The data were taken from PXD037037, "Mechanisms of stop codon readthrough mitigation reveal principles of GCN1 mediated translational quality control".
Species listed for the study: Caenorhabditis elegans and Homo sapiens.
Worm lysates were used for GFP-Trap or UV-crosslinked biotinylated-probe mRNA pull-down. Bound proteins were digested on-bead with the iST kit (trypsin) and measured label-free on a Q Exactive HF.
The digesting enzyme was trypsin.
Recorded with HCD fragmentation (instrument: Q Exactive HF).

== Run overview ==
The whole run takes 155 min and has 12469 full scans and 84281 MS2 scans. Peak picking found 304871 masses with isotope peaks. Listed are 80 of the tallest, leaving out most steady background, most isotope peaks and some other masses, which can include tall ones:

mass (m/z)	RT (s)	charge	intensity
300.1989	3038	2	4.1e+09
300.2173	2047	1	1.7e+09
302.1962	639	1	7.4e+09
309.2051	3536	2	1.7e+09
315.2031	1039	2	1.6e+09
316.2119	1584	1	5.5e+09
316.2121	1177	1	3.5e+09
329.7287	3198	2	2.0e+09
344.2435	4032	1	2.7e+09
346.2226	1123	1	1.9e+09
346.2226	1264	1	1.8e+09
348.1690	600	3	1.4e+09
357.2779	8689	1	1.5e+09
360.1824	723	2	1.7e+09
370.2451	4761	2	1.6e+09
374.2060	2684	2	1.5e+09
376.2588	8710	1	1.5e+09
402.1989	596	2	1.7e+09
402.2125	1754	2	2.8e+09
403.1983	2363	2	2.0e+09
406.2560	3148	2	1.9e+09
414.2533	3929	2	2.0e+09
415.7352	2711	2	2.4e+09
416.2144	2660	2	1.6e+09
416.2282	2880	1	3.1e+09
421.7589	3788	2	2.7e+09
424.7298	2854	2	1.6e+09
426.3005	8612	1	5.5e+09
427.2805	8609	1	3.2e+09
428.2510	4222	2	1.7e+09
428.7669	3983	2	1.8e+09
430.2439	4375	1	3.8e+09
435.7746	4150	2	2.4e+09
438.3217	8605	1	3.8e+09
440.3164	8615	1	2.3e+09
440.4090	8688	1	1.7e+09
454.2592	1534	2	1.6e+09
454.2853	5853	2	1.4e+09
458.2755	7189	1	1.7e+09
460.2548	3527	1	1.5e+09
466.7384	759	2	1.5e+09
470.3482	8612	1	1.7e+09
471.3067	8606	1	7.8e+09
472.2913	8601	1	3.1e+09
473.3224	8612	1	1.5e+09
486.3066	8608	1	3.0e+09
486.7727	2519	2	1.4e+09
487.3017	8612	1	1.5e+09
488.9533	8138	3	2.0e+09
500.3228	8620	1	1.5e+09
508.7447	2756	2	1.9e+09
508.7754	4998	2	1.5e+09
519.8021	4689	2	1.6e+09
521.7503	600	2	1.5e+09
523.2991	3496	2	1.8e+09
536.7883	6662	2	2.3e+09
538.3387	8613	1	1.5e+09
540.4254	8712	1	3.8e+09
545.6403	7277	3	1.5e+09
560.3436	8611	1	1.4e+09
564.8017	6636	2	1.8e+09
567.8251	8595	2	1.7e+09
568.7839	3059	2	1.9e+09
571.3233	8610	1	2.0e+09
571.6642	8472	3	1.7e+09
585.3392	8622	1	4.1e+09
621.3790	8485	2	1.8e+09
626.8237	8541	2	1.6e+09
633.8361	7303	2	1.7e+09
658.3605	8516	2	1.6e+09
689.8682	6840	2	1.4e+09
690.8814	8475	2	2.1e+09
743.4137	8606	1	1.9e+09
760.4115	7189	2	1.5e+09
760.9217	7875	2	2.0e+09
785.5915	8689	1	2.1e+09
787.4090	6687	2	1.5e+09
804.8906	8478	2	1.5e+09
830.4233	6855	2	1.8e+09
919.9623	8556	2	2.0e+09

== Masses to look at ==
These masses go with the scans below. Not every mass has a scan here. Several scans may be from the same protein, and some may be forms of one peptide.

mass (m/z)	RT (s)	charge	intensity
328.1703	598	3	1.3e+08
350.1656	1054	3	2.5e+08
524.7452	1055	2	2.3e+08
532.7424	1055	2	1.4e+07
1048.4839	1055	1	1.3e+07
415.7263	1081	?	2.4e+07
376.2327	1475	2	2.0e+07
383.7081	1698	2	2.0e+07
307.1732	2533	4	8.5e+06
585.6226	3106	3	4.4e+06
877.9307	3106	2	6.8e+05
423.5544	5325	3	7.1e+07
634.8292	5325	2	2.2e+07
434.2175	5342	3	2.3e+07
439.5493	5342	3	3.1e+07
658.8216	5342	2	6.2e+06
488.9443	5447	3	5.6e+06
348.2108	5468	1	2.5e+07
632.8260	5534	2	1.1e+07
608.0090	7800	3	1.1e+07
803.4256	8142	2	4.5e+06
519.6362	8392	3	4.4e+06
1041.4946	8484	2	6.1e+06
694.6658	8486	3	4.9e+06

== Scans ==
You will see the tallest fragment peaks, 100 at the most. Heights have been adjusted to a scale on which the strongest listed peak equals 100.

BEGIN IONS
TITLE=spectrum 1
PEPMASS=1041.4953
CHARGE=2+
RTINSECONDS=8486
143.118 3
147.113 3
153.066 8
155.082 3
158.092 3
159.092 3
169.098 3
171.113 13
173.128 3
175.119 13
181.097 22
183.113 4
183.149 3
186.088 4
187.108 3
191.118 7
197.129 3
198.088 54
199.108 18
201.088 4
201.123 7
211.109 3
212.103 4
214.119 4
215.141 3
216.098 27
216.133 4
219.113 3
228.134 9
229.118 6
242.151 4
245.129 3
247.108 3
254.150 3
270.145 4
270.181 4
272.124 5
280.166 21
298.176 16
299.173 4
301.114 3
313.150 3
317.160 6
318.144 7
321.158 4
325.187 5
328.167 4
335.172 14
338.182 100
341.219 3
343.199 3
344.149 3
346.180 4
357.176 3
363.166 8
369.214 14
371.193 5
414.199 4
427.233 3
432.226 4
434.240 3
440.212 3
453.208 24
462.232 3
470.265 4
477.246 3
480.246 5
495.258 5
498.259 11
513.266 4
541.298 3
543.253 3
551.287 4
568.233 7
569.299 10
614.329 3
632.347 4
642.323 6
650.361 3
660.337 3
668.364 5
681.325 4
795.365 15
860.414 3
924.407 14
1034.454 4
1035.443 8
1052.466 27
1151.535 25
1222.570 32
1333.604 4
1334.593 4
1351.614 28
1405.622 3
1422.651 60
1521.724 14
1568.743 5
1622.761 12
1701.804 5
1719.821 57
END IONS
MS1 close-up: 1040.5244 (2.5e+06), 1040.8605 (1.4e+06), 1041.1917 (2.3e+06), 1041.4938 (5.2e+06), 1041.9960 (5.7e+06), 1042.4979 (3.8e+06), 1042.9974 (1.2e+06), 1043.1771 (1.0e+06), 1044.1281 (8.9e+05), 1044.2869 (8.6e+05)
Peptide candidates:
1. GSAFPTVAEAVQENLDDYR (firm, 99%)
Protein: Sec1 family domain-containing protein 1 (sly-1, Q20364)
Peaks accounted for:
y1: 175.119
y2: 338.182
y3: 453.208
y4: 568.233
y5: 681.325
y6: 795.365
y7: 924.407
y8: 1052.466
y9: 1151.535
y10: 1222.570
y11: 1351.614
y12: 1422.651
y13: 1521.724
y14: 1622.761
y15: 1719.821
b3: 216.098
b4: 363.166
b7: 660.337
b9: 860.414
y1-NH3: 158.092
y2-NH3: 321.158
y8-H2O: 1034.454
y8-NH3: 1035.443
y11-H2O: 1333.604
y11-NH3: 1334.593
y12-NH3: 1405.622
y15-H2O: 1701.804
b3-H2O: 198.088
b6-H2O: 543.253
b7-H2O: 642.323
a4: 335.172
internal VA-CO: 143.118
internal VA: 171.113
internal TV-CO: 173.128
internal PT-H2O: 181.097
internal TV-H2O: 183.113
internal AF-CO: 191.118
internal PT: 199.108
internal AE: 201.088
internal TV: 201.123
internal AF: 219.113
internal VQ: 228.134
internal LD: 229.118
internal FP: 245.129
internal AEA: 272.124
internal PTV-H2O: 280.166
internal PTV: 298.176
internal AVQ: 299.173
internal VQE: 357.176
internal PTVA: 369.214
internal VAEA: 371.193
internal PTVAE: 498.259

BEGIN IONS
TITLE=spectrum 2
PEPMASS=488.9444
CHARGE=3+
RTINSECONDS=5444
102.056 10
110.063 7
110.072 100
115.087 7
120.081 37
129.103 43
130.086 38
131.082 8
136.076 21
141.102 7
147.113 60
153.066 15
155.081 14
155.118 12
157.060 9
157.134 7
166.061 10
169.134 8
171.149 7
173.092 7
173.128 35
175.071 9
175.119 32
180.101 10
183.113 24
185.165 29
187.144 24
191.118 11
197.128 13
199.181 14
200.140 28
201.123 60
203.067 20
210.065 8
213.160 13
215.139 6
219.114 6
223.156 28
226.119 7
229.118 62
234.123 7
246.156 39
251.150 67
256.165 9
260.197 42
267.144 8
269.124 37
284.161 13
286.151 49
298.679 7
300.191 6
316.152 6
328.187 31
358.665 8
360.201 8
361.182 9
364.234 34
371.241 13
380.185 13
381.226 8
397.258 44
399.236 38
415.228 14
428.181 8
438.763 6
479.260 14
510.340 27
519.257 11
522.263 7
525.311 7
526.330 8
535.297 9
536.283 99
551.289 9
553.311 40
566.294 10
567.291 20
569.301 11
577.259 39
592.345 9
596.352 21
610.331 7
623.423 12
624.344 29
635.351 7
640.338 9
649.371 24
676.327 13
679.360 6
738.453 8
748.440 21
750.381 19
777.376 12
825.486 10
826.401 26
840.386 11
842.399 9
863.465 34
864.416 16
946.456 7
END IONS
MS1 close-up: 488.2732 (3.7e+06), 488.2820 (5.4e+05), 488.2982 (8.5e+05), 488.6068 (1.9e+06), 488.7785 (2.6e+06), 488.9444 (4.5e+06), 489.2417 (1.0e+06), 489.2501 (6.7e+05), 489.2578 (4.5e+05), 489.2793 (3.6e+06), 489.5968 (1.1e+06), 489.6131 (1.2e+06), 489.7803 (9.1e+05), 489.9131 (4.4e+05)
Peptide candidates:
1. ERLP[Oxidation]GASDIIHIK (fair, 65%)
Protein: Small ribosomal subunit protein eS4 (rps-4, Q9N3X2), if the peptide is right
Peaks accounted for:
y1: 147.113
y2: 260.197
y3: 397.258
y4: 510.340
y5: 623.423
y6: 738.453
y7: 825.486
b2: 286.151
b3: 399.236
b5: 569.301
b6: 640.338
b8: 842.399
y1-H2O: 129.103
y1-NH3: 130.086
b2-NH3: 269.124
b3-H2O: 381.226
b3-H2O²⁺: 191.118
b5-H2O: 551.289
a1: 102.056
a3: 371.241
internal LP[Oxidation]G: 284.161
internal SDI: 316.152
internal IIH: 364.234
internal DIIH: 479.260
immonium H: 110.072

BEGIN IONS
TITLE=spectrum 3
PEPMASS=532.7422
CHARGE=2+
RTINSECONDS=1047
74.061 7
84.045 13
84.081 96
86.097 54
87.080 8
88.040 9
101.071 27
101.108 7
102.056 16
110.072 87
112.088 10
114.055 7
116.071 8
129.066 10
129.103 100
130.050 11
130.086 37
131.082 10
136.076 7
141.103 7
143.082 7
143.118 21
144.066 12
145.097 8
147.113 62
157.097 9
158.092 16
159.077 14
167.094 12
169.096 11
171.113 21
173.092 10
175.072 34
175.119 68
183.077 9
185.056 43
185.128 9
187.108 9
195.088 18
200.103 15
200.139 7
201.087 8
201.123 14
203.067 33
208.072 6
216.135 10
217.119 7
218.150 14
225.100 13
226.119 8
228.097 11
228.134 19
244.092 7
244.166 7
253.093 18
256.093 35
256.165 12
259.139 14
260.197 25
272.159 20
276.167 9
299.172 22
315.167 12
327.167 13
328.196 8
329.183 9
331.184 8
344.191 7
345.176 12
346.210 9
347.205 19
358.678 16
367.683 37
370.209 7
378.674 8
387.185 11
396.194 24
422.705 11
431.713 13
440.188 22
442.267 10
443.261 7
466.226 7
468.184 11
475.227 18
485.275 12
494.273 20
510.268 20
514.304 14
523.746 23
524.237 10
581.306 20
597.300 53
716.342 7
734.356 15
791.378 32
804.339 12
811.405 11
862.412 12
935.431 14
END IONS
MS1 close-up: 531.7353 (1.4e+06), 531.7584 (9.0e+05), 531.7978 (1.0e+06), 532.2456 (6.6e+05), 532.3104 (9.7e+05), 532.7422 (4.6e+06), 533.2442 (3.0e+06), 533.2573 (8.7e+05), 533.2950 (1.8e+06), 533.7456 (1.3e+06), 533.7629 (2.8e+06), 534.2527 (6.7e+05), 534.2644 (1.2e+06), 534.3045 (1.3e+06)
Peptide candidates:
1. DSAGH[Oxidation]SFATR (speculative, 35%)
Protein: Small ribosomal subunit protein eS4 (rps-4, Q9N3X2), if the peptide is right
Peaks accounted for:
y1: 175.119
y2: 276.167
y3: 347.205
y4: 494.273
y5: 581.306
y6: 734.356
y6²⁺: 367.683
y7: 791.378
y7²⁺: 396.194
y8: 862.412
y8²⁺: 431.713
y9²⁺: 475.227
b2: 203.067
y1-NH3: 158.092
y2-NH3: 259.139
y6-H2O: 716.342
y6-H2O²⁺: 358.678
y7-H2O²⁺: 387.185
y8-H2O²⁺: 422.705
y9-H2O²⁺: 466.226
b2-H2O: 185.056
b3-H2O: 256.093
a1: 88.040
a2: 175.072
immonium T: 74.061
immonium H: 110.072
immonium R-NH3: 112.088

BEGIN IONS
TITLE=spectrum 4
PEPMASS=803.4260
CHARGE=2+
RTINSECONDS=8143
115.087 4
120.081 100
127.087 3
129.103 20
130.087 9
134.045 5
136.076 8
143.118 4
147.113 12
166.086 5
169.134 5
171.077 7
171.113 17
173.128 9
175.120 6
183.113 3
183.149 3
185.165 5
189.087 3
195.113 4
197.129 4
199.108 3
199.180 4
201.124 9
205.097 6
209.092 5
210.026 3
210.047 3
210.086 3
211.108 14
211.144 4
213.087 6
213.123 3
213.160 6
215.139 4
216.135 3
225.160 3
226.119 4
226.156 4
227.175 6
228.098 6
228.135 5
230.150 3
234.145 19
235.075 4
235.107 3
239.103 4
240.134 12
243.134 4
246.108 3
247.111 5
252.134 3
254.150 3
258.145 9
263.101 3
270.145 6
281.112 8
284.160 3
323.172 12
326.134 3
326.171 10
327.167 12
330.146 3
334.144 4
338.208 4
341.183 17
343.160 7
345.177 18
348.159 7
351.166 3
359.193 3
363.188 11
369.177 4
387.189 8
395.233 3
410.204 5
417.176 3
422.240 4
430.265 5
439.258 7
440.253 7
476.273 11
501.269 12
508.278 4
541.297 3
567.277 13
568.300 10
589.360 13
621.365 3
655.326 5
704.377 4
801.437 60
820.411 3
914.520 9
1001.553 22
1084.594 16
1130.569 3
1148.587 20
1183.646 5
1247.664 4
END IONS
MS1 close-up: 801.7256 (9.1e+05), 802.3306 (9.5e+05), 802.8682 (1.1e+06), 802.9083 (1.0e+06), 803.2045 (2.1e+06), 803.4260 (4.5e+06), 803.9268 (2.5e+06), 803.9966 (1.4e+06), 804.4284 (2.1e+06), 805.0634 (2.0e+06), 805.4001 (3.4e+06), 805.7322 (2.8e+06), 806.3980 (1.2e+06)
Peptide candidates:
1. LGSTVM[Oxidation]SLPDLLESK (firm, 99%)
Protein: Sec1 family domain-containing protein 1 (sly-1, Q20364)
Peaks accounted for:
y1: 147.113
y2: 234.145
y3: 363.188
y4: 476.273
y5: 589.360
y6: 704.377
y7: 801.437
y8: 914.520
y9: 1001.553
y10: 1148.587
y11: 1247.664
b2: 171.113
b3: 258.145
b4: 359.193
b11: 1130.569
y1-H2O: 129.103
y1-NH3: 130.087
y2-H2O: 216.135
y3-H2O: 345.177
y10-CH4SO: 1084.594
b3-H2O: 240.134
b4-H2O: 341.183
b5-H2O: 440.253
b6-CH4SO: 541.297
a2: 143.118
a3: 230.150
internal GST-H2O: 228.098
internal GST: 246.108
internal LPD: 326.171
internal TVM[Oxidation]-H2O: 330.146
internal VM[Oxidation]S: 334.144
internal TVM[Oxidation]: 348.159
internal LPDL: 439.258
internal PDLLE: 568.300

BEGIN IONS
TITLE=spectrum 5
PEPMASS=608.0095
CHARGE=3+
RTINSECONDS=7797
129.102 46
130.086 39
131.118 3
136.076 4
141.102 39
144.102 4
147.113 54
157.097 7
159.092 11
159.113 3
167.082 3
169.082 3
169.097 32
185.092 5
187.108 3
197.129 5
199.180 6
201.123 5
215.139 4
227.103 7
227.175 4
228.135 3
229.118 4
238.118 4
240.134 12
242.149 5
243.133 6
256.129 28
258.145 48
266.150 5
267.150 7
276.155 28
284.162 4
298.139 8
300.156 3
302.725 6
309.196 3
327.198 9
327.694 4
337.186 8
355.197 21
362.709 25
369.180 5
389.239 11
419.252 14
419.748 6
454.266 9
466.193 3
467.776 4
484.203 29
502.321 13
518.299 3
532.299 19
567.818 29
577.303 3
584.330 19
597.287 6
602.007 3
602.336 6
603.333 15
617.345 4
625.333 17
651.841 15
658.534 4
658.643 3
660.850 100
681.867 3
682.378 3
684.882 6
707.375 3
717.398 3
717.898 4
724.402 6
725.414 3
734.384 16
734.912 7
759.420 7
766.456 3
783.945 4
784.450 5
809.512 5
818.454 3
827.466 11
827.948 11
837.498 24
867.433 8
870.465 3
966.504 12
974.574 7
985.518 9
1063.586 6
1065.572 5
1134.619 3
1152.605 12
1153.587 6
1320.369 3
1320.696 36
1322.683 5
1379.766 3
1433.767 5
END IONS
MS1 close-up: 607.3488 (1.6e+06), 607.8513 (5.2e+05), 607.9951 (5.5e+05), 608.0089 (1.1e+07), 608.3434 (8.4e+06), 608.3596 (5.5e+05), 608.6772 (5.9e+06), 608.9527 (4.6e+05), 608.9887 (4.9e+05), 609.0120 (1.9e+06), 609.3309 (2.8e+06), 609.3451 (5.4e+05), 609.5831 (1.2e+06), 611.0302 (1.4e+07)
Peptide candidates:
1. LIREIQEK[Carboxymethyl]HDLLEK (speculative, 35%)
Protein: Kinesin-like protein (krp95, Q9GV92), if the peptide is right
Peaks accounted for:
y1: 147.113
y2: 276.155
y3: 389.239
y4: 502.321
y5: 617.345
b2: 227.175
b9²⁺: 603.333
b10: 1320.696
b10²⁺: 660.850
b11: 1433.767
b11²⁺: 717.398
y1-H2O: 129.102
y1-NH3: 130.086
y2-H2O: 258.145
b10-H2O²⁺: 651.841
a2: 199.180
p-H2O³⁺: 602.007
p-NH3³⁺: 602.336
b11²⁺ M+1: 717.898

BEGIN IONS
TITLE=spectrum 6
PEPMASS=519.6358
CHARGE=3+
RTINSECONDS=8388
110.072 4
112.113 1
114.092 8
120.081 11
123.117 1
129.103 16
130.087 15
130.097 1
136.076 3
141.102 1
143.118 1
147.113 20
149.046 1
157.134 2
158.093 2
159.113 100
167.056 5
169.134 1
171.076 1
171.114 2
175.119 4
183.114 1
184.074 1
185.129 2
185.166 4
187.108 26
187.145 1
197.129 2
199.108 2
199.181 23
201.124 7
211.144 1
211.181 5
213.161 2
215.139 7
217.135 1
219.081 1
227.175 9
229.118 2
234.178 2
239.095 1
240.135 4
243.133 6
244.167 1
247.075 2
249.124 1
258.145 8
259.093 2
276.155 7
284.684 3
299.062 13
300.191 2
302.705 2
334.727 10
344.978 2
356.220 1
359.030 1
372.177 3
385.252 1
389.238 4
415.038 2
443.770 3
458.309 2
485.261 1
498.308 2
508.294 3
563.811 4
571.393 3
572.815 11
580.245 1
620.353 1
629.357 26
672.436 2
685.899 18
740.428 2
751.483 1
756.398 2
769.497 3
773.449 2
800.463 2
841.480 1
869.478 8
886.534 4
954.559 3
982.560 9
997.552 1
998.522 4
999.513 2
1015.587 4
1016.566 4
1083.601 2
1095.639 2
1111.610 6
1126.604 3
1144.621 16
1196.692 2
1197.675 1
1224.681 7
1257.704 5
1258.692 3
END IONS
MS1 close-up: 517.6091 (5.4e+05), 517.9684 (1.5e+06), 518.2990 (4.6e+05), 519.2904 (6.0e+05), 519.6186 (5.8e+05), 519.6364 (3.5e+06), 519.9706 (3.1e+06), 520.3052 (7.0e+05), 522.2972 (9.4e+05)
Peptide candidates:
1. SVILEEIRVELEK (firm, 99%)
Protein: Small ribosomal subunit protein mS26 (mrps-26, Q95QS3)
Peaks accounted for:
y1: 147.113
y2: 276.155
y3: 389.238
y6: 773.449
y7: 886.534
y7²⁺: 443.770
y8: 1015.587
y8²⁺: 508.294
y9: 1144.621
y9²⁺: 572.815
y10: 1257.704
y10²⁺: 629.357
y11²⁺: 685.899
b2: 187.108
b3: 300.191
y1-H2O: 129.103
y1-NH3: 130.087
y2-H2O: 258.145
y9-H2O: 1126.604
y9-H2O²⁺: 563.811
y10-H2O²⁺: 620.353
a2: 159.113
internal VI-CO: 185.166
internal IL-CO: 199.181
internal VE-CO: 201.124
internal VI: 213.161
internal LE-CO: 215.139
internal IL: 227.175
internal VE: 229.118
internal LE: 243.133
internal EE: 259.093
internal ILE: 356.220
internal LEE: 372.177
internal ILEE: 485.261

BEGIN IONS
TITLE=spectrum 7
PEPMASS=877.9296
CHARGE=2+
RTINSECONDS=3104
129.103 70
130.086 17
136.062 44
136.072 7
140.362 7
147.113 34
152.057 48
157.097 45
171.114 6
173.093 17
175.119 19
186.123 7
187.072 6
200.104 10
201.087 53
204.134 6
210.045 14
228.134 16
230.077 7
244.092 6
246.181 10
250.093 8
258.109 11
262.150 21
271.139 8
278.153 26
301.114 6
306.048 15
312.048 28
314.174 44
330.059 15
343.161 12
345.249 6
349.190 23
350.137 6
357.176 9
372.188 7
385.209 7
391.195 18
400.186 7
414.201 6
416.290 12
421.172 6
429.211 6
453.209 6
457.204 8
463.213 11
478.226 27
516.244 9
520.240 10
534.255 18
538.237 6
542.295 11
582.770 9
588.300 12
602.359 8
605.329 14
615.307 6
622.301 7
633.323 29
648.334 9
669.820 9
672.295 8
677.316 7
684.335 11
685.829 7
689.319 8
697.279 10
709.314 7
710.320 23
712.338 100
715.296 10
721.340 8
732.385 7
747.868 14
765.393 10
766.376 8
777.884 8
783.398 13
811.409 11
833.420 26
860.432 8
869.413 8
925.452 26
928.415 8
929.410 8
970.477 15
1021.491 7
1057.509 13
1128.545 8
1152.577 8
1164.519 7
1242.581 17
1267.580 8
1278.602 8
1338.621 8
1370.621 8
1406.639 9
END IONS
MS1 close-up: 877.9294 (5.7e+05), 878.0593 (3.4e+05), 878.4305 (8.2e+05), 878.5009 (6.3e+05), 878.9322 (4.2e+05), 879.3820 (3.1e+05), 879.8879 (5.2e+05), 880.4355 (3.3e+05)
Peptide candidates:
1. AELAQNASHGQGIEAMK (firm, 99%)
Protein: Small ribosomal subunit protein mS26 (mrps-26, Q95QS3)
Peaks accounted for:
y1: 147.113
y2: 278.153
y3: 349.190
y4: 478.226
y6: 648.334
y8: 833.420
y9: 970.477
y10: 1057.509
y11: 1128.545
y12: 1242.581
y13²⁺: 685.829
y14²⁺: 721.340
y15²⁺: 777.884
b2: 201.087
b3: 314.174
b4: 385.209
b12: 1164.519
b12²⁺: 582.770
b14: 1406.639
y1-H2O: 129.103
y1-NH3: 130.086
y13-NH3²⁺: 677.316
y14-H2O²⁺: 712.338
b9-NH3²⁺: 453.209
a2: 173.093
p-NH3²⁺: 869.413

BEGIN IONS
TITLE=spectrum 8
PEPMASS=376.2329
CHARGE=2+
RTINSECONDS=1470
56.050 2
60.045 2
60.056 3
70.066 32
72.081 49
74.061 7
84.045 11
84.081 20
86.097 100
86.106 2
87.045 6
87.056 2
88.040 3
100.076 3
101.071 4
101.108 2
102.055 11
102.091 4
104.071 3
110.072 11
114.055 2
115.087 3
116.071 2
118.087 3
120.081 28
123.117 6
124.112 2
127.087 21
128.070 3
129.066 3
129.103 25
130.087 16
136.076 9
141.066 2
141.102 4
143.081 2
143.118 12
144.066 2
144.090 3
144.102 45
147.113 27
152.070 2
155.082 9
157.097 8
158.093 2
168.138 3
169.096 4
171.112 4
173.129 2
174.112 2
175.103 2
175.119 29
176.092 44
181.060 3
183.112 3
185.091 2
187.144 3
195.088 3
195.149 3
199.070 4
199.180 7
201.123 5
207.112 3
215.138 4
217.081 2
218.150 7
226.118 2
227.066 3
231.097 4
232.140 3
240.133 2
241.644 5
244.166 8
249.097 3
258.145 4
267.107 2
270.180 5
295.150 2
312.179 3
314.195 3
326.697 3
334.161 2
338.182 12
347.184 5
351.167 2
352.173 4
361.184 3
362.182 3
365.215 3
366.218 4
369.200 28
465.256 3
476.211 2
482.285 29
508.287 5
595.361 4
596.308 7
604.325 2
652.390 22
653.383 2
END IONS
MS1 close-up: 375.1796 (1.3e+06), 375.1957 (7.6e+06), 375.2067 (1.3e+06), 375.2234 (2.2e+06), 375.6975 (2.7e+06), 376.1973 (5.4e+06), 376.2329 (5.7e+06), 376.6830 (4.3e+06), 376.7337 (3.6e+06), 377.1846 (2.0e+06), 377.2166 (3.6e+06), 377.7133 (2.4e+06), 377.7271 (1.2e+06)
Peptide candidates:
1. VGIIGHR (firm, 99%)
Protein: Small ribosomal subunit protein eS4 (rps-4, Q9N3X2)
Peaks accounted for:
y1: 175.119
y2: 312.179
y3: 369.200
y4: 482.285
y4²⁺: 241.644
y5: 595.361
y6: 652.390
y6²⁺: 326.697
b2: 157.097
b3: 270.180
y1-NH3: 158.093
y2-NH3: 295.150
y3-NH3: 352.173
y4-NH3: 465.256
a2: 129.103
immonium V: 72.081
immonium L/I: 86.097
immonium H: 110.072

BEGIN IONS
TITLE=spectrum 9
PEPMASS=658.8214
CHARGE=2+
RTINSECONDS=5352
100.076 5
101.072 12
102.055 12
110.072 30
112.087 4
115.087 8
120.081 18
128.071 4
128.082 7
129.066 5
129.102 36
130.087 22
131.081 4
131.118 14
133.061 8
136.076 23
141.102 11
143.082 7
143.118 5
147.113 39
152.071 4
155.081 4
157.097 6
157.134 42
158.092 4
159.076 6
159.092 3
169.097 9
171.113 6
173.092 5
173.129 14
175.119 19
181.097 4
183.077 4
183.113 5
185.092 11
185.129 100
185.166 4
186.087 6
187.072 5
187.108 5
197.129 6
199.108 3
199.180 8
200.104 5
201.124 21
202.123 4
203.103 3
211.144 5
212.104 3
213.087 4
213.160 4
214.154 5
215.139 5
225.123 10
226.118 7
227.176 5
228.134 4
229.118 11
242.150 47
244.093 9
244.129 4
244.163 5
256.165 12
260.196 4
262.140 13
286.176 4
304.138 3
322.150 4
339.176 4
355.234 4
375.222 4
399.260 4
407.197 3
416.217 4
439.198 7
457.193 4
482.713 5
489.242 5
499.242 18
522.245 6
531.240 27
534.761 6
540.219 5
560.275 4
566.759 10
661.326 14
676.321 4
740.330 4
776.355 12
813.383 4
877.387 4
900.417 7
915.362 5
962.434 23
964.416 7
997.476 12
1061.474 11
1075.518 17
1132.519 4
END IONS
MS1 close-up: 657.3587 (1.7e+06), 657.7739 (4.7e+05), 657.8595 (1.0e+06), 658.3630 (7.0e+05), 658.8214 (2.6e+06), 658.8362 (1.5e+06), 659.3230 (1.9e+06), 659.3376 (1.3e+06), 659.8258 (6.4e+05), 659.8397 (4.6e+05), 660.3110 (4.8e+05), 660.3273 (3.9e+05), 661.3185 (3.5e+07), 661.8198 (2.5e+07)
Peptide candidates:
1. LAAPSHW[Dioxidation]M[Oxidation]LDK (good, 90%)
Protein: Small ribosomal subunit protein eS4 (rps-4, Q9N3X2)
Peaks accounted for:
y1: 147.113
y2: 262.140
y3: 375.222
y5: 740.330
y6: 877.387
y6²⁺: 439.198
y7: 964.416
y7²⁺: 482.713
y8: 1061.474
y8²⁺: 531.240
y9: 1132.519
y9²⁺: 566.759
b2: 185.129
b3: 256.165
y1-H2O: 129.102
y1-NH3: 130.087
y2-H2O: 244.129
y6-CH4SO²⁺: 407.197
y7-CH4SO: 900.417
y8-CH4SO: 997.476
y8-CH4SO²⁺: 499.242
y9-CH4SO²⁺: 534.761
a2: 157.134
internal PSH-H2O: 304.138
internal PSH: 322.150
internal PSHW[Dioxidation]: 540.219
immonium H: 110.072
immonium W: 159.092

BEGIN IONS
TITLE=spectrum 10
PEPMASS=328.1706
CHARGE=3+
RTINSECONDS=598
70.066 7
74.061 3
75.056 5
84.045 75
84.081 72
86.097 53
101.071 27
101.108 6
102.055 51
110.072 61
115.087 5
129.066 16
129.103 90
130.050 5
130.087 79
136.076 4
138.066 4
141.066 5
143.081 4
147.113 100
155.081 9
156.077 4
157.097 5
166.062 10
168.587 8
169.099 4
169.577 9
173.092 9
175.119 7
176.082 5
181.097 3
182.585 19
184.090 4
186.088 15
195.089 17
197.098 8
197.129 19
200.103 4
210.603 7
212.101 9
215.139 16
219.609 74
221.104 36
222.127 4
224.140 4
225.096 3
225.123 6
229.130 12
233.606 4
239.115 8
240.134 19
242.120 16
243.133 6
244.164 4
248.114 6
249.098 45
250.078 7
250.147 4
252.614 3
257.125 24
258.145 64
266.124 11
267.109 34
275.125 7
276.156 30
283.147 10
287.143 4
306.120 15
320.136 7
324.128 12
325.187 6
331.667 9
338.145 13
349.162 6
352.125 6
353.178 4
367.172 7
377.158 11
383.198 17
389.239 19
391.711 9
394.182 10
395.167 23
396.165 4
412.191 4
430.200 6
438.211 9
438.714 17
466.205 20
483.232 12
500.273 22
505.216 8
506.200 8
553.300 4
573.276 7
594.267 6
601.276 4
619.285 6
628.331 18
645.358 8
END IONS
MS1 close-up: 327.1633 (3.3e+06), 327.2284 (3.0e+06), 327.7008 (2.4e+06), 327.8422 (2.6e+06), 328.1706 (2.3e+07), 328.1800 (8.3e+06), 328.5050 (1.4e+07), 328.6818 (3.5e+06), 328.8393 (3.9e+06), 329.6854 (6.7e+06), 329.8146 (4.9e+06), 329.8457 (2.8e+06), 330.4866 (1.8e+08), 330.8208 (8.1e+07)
Peptide candidates:
1. EQHAQLEK (fair, 80%)
2. EHQAQLEK (speculative, 15%)
Protein: Kinesin-like protein (krp95, Q9GV92), if the peptide is right
Peaks accounted for, taking the likeliest candidate:
y1: 147.113
y1²⁺: 74.061
y2: 276.156
y3: 389.239
b3: 395.167
b4: 466.205
b4²⁺: 233.606
b5: 594.267
y1-H2O: 129.103
y1-NH3: 130.087
y2-H2O: 258.145
y4-NH3: 500.273
y4-H2O²⁺: 250.147
b3-H2O: 377.158
b4-NH3²⁺: 225.096
a1: 102.055
a3: 367.172
a4: 438.211
immonium E-H2O: 84.045
immonium K-NH3: 84.081
immonium L/I: 86.097
immonium Q: 101.071
immonium K: 101.108
immonium H: 110.072

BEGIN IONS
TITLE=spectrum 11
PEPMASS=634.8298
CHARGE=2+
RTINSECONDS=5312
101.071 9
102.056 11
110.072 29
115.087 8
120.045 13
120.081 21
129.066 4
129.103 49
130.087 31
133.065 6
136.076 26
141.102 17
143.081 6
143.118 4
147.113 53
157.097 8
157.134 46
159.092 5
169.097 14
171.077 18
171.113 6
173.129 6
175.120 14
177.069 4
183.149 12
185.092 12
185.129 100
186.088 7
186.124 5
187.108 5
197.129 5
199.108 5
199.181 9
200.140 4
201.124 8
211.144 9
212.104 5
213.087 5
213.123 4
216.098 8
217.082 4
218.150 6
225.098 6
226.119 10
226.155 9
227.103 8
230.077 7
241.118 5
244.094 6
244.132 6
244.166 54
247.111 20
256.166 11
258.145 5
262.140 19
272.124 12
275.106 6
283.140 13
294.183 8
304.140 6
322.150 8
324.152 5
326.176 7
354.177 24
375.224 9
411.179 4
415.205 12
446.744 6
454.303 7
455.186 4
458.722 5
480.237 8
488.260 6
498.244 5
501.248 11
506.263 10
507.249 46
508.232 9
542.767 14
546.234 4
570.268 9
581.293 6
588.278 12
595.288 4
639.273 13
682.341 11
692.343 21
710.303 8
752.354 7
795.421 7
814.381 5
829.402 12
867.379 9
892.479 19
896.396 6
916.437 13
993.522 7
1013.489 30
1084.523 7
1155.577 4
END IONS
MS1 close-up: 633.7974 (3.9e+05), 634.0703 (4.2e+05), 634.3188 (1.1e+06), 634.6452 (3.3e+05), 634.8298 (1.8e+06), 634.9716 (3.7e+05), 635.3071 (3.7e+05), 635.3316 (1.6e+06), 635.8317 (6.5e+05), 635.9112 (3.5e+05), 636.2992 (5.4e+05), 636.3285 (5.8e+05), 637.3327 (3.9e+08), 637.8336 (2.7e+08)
Compared with scan 9, this peptide measures about 47.98 Da lighter. Shared peaks include that scan's b2, b3, y1, y2 and y3. Shifted by that mass, divided by the ion's charge: that scan's y5 to 692.343, y6 to 829.402, y6²⁺ to 415.205, y7 to 916.437, y7²⁺ to 458.722.
Peptide candidates:
1. LAAPSHWMLDK (firm, 99%)
Protein: Small ribosomal subunit protein eS4 (rps-4, Q9N3X2)
Peaks accounted for:
y1: 147.113
y2: 262.140
y3: 375.224
y4: 506.263
y5: 692.343
y6: 829.402
y6²⁺: 415.205
y7: 916.437
y7²⁺: 458.722
y8: 1013.489
y8²⁺: 507.249
y9: 1084.523
y9²⁺: 542.767
b2: 185.129
b3: 256.166
y1-H2O: 129.103
y1-NH3: 130.087
y2-H2O: 244.132
y8-H2O²⁺: 498.244
a2: 157.134
internal PSH-H2O: 304.140
internal PSH: 322.150
internal SHW: 411.179
internal HWM: 455.186
internal PSHW: 508.232
internal PSHWM: 639.273
internal PSHWML: 752.354
immonium H: 110.072
immonium W: 159.092

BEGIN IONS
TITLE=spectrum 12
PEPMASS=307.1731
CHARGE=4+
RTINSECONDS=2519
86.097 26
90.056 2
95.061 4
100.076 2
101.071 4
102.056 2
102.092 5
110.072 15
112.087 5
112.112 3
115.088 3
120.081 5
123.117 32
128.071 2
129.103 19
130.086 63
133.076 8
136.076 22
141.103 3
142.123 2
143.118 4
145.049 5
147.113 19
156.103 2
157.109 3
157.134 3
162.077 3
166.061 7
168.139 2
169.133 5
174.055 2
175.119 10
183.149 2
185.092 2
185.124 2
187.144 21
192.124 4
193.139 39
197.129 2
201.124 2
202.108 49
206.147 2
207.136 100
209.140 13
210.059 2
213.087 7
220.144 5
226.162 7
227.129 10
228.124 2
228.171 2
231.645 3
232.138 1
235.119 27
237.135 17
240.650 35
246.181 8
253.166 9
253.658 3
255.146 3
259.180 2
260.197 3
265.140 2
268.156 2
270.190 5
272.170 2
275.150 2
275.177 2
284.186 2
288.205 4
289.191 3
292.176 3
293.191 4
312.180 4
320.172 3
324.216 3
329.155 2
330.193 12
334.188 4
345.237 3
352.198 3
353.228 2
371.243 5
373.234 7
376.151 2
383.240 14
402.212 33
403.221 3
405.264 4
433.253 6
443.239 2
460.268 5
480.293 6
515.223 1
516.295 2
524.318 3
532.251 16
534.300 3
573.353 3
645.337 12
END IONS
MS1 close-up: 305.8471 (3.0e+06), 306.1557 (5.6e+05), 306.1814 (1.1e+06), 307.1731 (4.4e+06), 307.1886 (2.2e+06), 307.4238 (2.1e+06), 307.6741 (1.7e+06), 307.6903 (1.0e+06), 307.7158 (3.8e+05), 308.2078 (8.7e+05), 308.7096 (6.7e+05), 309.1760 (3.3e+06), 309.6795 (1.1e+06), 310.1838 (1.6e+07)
Peptide candidates:
1. TIRYPDPHVK (firm, 99%)
Protein: Small ribosomal subunit protein eS4 (rps-4, Q9N3X2)
Peaks accounted for:
y1: 147.113
y2: 246.181
y3: 383.240
y3²⁺: 192.124
y4: 480.293
y4²⁺: 240.650
b3: 371.243
b4: 534.300
y1-H2O: 129.103
y1-NH3: 130.086
y2-H2O: 228.171
y4-NH3²⁺: 232.138
b2-H2O: 197.129
b3-H2O: 353.228
b4-H2O: 516.295
a2: 187.144
internal PHV: 334.188
internal YPD: 376.151
internal IRY: 433.253
internal RYPD: 532.251
immonium L/I: 86.097
immonium H: 110.072
immonium R-NH3: 112.087
immonium Y: 136.076

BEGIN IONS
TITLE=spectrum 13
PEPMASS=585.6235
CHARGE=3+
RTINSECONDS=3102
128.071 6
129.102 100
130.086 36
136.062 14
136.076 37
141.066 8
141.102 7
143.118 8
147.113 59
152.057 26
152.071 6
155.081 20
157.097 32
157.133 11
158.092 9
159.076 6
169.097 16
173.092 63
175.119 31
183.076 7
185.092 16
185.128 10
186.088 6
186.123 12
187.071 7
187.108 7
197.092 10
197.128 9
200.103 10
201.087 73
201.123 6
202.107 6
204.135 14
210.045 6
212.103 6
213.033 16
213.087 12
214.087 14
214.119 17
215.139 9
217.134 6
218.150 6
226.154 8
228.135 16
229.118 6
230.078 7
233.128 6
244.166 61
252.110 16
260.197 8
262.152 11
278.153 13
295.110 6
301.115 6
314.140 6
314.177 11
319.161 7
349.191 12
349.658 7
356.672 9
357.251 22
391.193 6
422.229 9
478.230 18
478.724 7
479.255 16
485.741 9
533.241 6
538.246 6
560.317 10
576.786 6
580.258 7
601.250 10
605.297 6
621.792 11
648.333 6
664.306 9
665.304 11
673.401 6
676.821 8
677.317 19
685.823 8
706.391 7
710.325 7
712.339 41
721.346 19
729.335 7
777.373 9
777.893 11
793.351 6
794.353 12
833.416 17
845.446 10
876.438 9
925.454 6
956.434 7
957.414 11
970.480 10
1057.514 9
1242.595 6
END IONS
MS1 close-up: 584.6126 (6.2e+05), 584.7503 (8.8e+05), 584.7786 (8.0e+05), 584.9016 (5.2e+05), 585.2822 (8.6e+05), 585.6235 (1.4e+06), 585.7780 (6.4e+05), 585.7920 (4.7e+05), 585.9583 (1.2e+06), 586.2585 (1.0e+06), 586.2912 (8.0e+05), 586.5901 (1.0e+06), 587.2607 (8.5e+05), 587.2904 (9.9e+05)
The same neutral mass as scan 7, at another charge and at about the same time. Shared peaks include that scan's y6, y8, y9, y10, y12, y13²⁺, y14²⁺ and y15²⁺.
Peptide candidates:
1. AELAQNASHGQGIEAMK (firm, 99%)
Protein: Small ribosomal subunit protein mS26 (mrps-26, Q95QS3)
Peaks accounted for:
y1: 147.113
y2: 278.153
y3: 349.191
y4: 478.230
y6: 648.333
y8: 833.416
y9: 970.480
y9²⁺: 485.741
y10: 1057.514
y12: 1242.595
y12²⁺: 621.792
y13²⁺: 685.823
y14²⁺: 721.346
y15²⁺: 777.893
b2: 201.087
b3: 314.177
y1-H2O: 129.102
y1-NH3: 130.086
y13-H2O²⁺: 676.821
y13-NH3²⁺: 677.317
y14-H2O²⁺: 712.339
b2-H2O: 183.076
a2: 173.092

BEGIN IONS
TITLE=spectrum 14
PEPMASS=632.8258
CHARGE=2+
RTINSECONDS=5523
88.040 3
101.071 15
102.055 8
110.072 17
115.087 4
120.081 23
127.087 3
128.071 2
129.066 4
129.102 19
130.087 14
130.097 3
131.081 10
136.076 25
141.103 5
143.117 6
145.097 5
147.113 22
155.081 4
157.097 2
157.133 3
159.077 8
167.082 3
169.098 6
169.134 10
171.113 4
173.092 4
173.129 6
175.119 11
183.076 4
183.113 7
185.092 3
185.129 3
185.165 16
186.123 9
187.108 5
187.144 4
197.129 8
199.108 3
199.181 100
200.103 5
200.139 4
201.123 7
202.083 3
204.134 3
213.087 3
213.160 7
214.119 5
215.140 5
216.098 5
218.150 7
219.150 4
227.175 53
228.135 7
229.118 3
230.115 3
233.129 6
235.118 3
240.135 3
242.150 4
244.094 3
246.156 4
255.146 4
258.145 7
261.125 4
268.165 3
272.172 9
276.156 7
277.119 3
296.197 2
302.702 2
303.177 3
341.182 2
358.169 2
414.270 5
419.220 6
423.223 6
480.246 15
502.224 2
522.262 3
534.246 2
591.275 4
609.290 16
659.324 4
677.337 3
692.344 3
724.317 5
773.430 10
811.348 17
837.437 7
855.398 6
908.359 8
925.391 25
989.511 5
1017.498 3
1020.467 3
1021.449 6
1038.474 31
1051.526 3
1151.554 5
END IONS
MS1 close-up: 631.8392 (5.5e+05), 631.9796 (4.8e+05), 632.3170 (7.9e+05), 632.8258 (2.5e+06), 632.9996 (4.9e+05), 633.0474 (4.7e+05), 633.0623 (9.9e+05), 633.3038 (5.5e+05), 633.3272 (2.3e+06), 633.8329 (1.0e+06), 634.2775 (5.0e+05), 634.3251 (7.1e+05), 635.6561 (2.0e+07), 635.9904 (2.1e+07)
Peptide candidates:
1. LLLNSDEGFEK (firm, 99%)
Protein: C-type lectin domain-containing protein (clec-79, Q20528)
Peaks accounted for:
y1: 147.113
y2: 276.156
y3: 423.223
y4: 480.246
y5: 609.290
y6: 724.317
y7: 811.348
y8: 925.391
y9: 1038.474
y10: 1151.554
b2: 227.175
y1-H2O: 129.102
y1-NH3: 130.087
y2-H2O: 258.145
y5-H2O: 591.275
y8-NH3: 908.359
y9-H2O: 1020.467
y9-NH3: 1021.449
a2: 199.181
internal LN-CO: 200.139
internal NS: 202.083
internal LN: 228.135
internal FE: 277.119
immonium D: 88.040
immonium E: 102.055
immonium F: 120.081

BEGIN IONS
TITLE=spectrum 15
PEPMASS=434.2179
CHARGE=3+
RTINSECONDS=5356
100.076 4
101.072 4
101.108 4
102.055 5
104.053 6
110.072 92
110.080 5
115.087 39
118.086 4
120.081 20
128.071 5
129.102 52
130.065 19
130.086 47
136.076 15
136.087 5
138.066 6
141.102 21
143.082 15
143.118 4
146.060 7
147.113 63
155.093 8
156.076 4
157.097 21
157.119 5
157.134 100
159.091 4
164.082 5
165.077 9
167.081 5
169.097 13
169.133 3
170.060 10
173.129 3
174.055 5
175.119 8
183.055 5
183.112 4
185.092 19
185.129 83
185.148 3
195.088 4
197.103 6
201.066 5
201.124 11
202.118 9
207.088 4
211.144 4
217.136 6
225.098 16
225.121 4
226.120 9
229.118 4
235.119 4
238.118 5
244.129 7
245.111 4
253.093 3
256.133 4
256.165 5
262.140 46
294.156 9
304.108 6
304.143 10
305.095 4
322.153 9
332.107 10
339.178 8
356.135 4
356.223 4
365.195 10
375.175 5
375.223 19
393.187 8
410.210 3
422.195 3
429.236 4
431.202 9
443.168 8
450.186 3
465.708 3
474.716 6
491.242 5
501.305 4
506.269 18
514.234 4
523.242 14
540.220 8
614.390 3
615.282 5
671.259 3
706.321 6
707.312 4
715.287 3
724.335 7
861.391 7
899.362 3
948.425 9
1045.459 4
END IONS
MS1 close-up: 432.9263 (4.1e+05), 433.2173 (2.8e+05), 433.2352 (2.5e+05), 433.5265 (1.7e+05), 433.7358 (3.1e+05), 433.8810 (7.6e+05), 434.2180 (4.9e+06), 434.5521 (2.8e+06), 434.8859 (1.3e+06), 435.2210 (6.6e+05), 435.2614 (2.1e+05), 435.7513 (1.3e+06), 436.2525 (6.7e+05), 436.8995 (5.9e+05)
Relative to scan 9, this peptide measures about 16.00 Da lighter. Shared peaks include that scan's b2, b3, y1, y2 and y3. Moved by the same mass, divided by the ion's charge: that scan's y5 to 724.335, y6 to 861.391, y6²⁺ to 431.202, y7 to 948.425, y7²⁺ to 474.716.
Peptide candidates:
1. LAAPSHW[Dioxidation]MLDK (good, 90%)
Protein: Small ribosomal subunit protein eS4 (rps-4, Q9N3X2)
Peaks accounted for:
y1: 147.113
y2: 262.140
y3: 375.223
y4: 506.269
y5: 724.335
y6: 861.391
y6²⁺: 431.202
y7: 948.425
y7²⁺: 474.716
y8²⁺: 523.242
b2: 185.129
b3: 256.165
y1-H2O: 129.102
y1-NH3: 130.086
y2-H2O: 244.129
y2-NH3: 245.111
y5-H2O: 706.321
y5-NH3: 707.312
y6-H2O²⁺: 422.195
y7-H2O²⁺: 465.708
y8-H2O²⁺: 514.234
a2: 157.134
internal AA-CO: 115.087
internal AP-CO: 141.102
internal AA: 143.082
internal PS-CO: 157.097
internal PS-H2O: 167.081
internal AP: 169.097
internal PS: 185.092
internal SH-CO: 197.103
internal LD-CO: 201.124
internal SH-H2O: 207.088
internal SH: 225.098
internal LD: 229.118
internal PSH-H2O: 304.143
internal PSH: 322.153
internal HW[Dioxidation]: 356.135
internal APSH: 393.187
internal SHW[Dioxidation]: 443.168
internal PSHW[Dioxidation]: 540.220
internal PSHW[Dioxidation]M: 671.259
immonium K: 101.108
immonium M: 104.053
immonium H: 110.072
immonium W: 159.091

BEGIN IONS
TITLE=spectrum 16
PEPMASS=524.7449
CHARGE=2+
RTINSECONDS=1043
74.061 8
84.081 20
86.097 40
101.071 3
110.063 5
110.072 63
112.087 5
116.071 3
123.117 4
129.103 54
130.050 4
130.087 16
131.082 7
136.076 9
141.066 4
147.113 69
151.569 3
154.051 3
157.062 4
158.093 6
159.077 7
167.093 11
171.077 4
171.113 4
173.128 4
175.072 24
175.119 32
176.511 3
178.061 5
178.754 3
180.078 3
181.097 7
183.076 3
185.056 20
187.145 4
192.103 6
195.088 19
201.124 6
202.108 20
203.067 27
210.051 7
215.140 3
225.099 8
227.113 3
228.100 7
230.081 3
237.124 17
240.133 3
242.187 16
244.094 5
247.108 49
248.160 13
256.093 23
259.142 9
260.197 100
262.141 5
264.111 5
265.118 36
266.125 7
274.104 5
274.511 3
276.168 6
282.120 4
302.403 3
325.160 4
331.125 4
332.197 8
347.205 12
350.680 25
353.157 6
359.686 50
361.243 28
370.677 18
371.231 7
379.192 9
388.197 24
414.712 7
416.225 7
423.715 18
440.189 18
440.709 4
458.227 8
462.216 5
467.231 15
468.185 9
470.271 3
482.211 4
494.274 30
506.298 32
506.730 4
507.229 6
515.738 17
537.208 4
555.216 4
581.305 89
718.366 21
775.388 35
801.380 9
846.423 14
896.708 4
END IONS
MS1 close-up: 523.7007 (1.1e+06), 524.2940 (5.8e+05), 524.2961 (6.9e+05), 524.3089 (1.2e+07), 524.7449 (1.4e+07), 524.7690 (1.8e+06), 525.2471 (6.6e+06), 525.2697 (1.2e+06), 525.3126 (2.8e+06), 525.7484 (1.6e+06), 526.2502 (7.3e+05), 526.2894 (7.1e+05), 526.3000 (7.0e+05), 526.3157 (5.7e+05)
Peptide candidates:
1. DSAGHSFATR (firm, 99%)
Protein: Small ribosomal subunit protein eS4 (rps-4, Q9N3X2)
Peaks accounted for:
y1: 175.119
y2: 276.168
y3: 347.205
y4: 494.274
y5: 581.305
y6: 718.366
y6²⁺: 359.686
y7: 775.388
y7²⁺: 388.197
y8: 846.423
y8²⁺: 423.715
y9²⁺: 467.231
b2: 203.067
b3: 274.104
b4: 331.125
b5: 468.185
b6: 555.216
y1-NH3: 158.093
y2-NH3: 259.142
y6-H2O²⁺: 350.680
y7-H2O²⁺: 379.192
y8-H2O²⁺: 414.712
y9-H2O²⁺: 458.227
b2-H2O: 185.056
b3-H2O: 256.093
b6-H2O: 537.208
a2: 175.072
a5: 440.189
p-H2O²⁺: 515.738
internal SA-CO: 131.082
internal SA-H2O: 141.066
internal SA: 159.077
internal GH-CO: 167.093
internal GH: 195.088
internal HS: 225.099
internal GHS-H2O: 264.111
internal AGH: 266.125
internal GHS: 282.120
internal SAGH: 353.157
immonium T: 74.061
immonium H: 110.072
immonium R-NH3: 112.087

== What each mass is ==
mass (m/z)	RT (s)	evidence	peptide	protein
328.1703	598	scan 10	EQHAQLEK (uncertain)	krp95, if the peptide is right
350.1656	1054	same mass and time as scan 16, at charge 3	DSAGHSFATR	rps-4
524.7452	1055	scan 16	DSAGHSFATR	rps-4
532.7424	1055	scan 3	DSAGH[Oxidation]SFATR (only a guess)	rps-4, if the peptide is right
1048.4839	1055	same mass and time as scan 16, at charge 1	DSAGHSFATR	rps-4
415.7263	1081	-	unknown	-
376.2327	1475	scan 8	VGIIGHR	rps-4
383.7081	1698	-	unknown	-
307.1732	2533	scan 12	TIRYPDPHVK	rps-4
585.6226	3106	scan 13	AELAQNASHGQGIEAMK	mrps-26
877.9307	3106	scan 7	AELAQNASHGQGIEAMK	mrps-26
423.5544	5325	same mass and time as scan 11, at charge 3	LAAPSHWMLDK	rps-4
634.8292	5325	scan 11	LAAPSHWMLDK	rps-4
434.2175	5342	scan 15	LAAPSHW[Dioxidation]MLDK	rps-4
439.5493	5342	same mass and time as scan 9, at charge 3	LAAPSHW[Dioxidation]M[Oxidation]LDK	rps-4
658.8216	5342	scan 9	LAAPSHW[Dioxidation]M[Oxidation]LDK	rps-4
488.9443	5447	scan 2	ERLP[Oxidation]GASDIIHIK (uncertain)	rps-4, if the peptide is right
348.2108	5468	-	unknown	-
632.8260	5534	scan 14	LLLNSDEGFEK	clec-79
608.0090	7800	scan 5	LIREIQEK[Carboxymethyl]HDLLEK (only a guess)	krp95, if the peptide is right
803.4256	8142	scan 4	LGSTVM[Oxidation]SLPDLLESK	sly-1
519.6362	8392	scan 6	SVILEEIRVELEK	mrps-26
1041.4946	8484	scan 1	GSAFPTVAEAVQENLDDYR	sly-1
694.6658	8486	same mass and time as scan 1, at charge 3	GSAFPTVAEAVQENLDDYR	sly-1

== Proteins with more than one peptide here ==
- Scans 1 and 4: 2 peptides of Sec1 family domain-containing protein 1 (sly-1, Q20364). These scans cover residues 315-333 and 370-384 of its 675 residues.
- Scans 6, 7 and 13: 2 peptides of Small ribosomal subunit protein mS26 (mrps-26, Q95QS3). These scans cover residues 93-109 and 147-159 of its 255 residues.
- Scans 8, 9, 11, 12, 15 and 16: 4 peptides of Small ribosomal subunit protein eS4 (rps-4, Q9N3X2). These scans cover residues 11-21, 145-154, 191-197 and 211-220 of its 259 residues. Scans 2 and 3 may belong here too.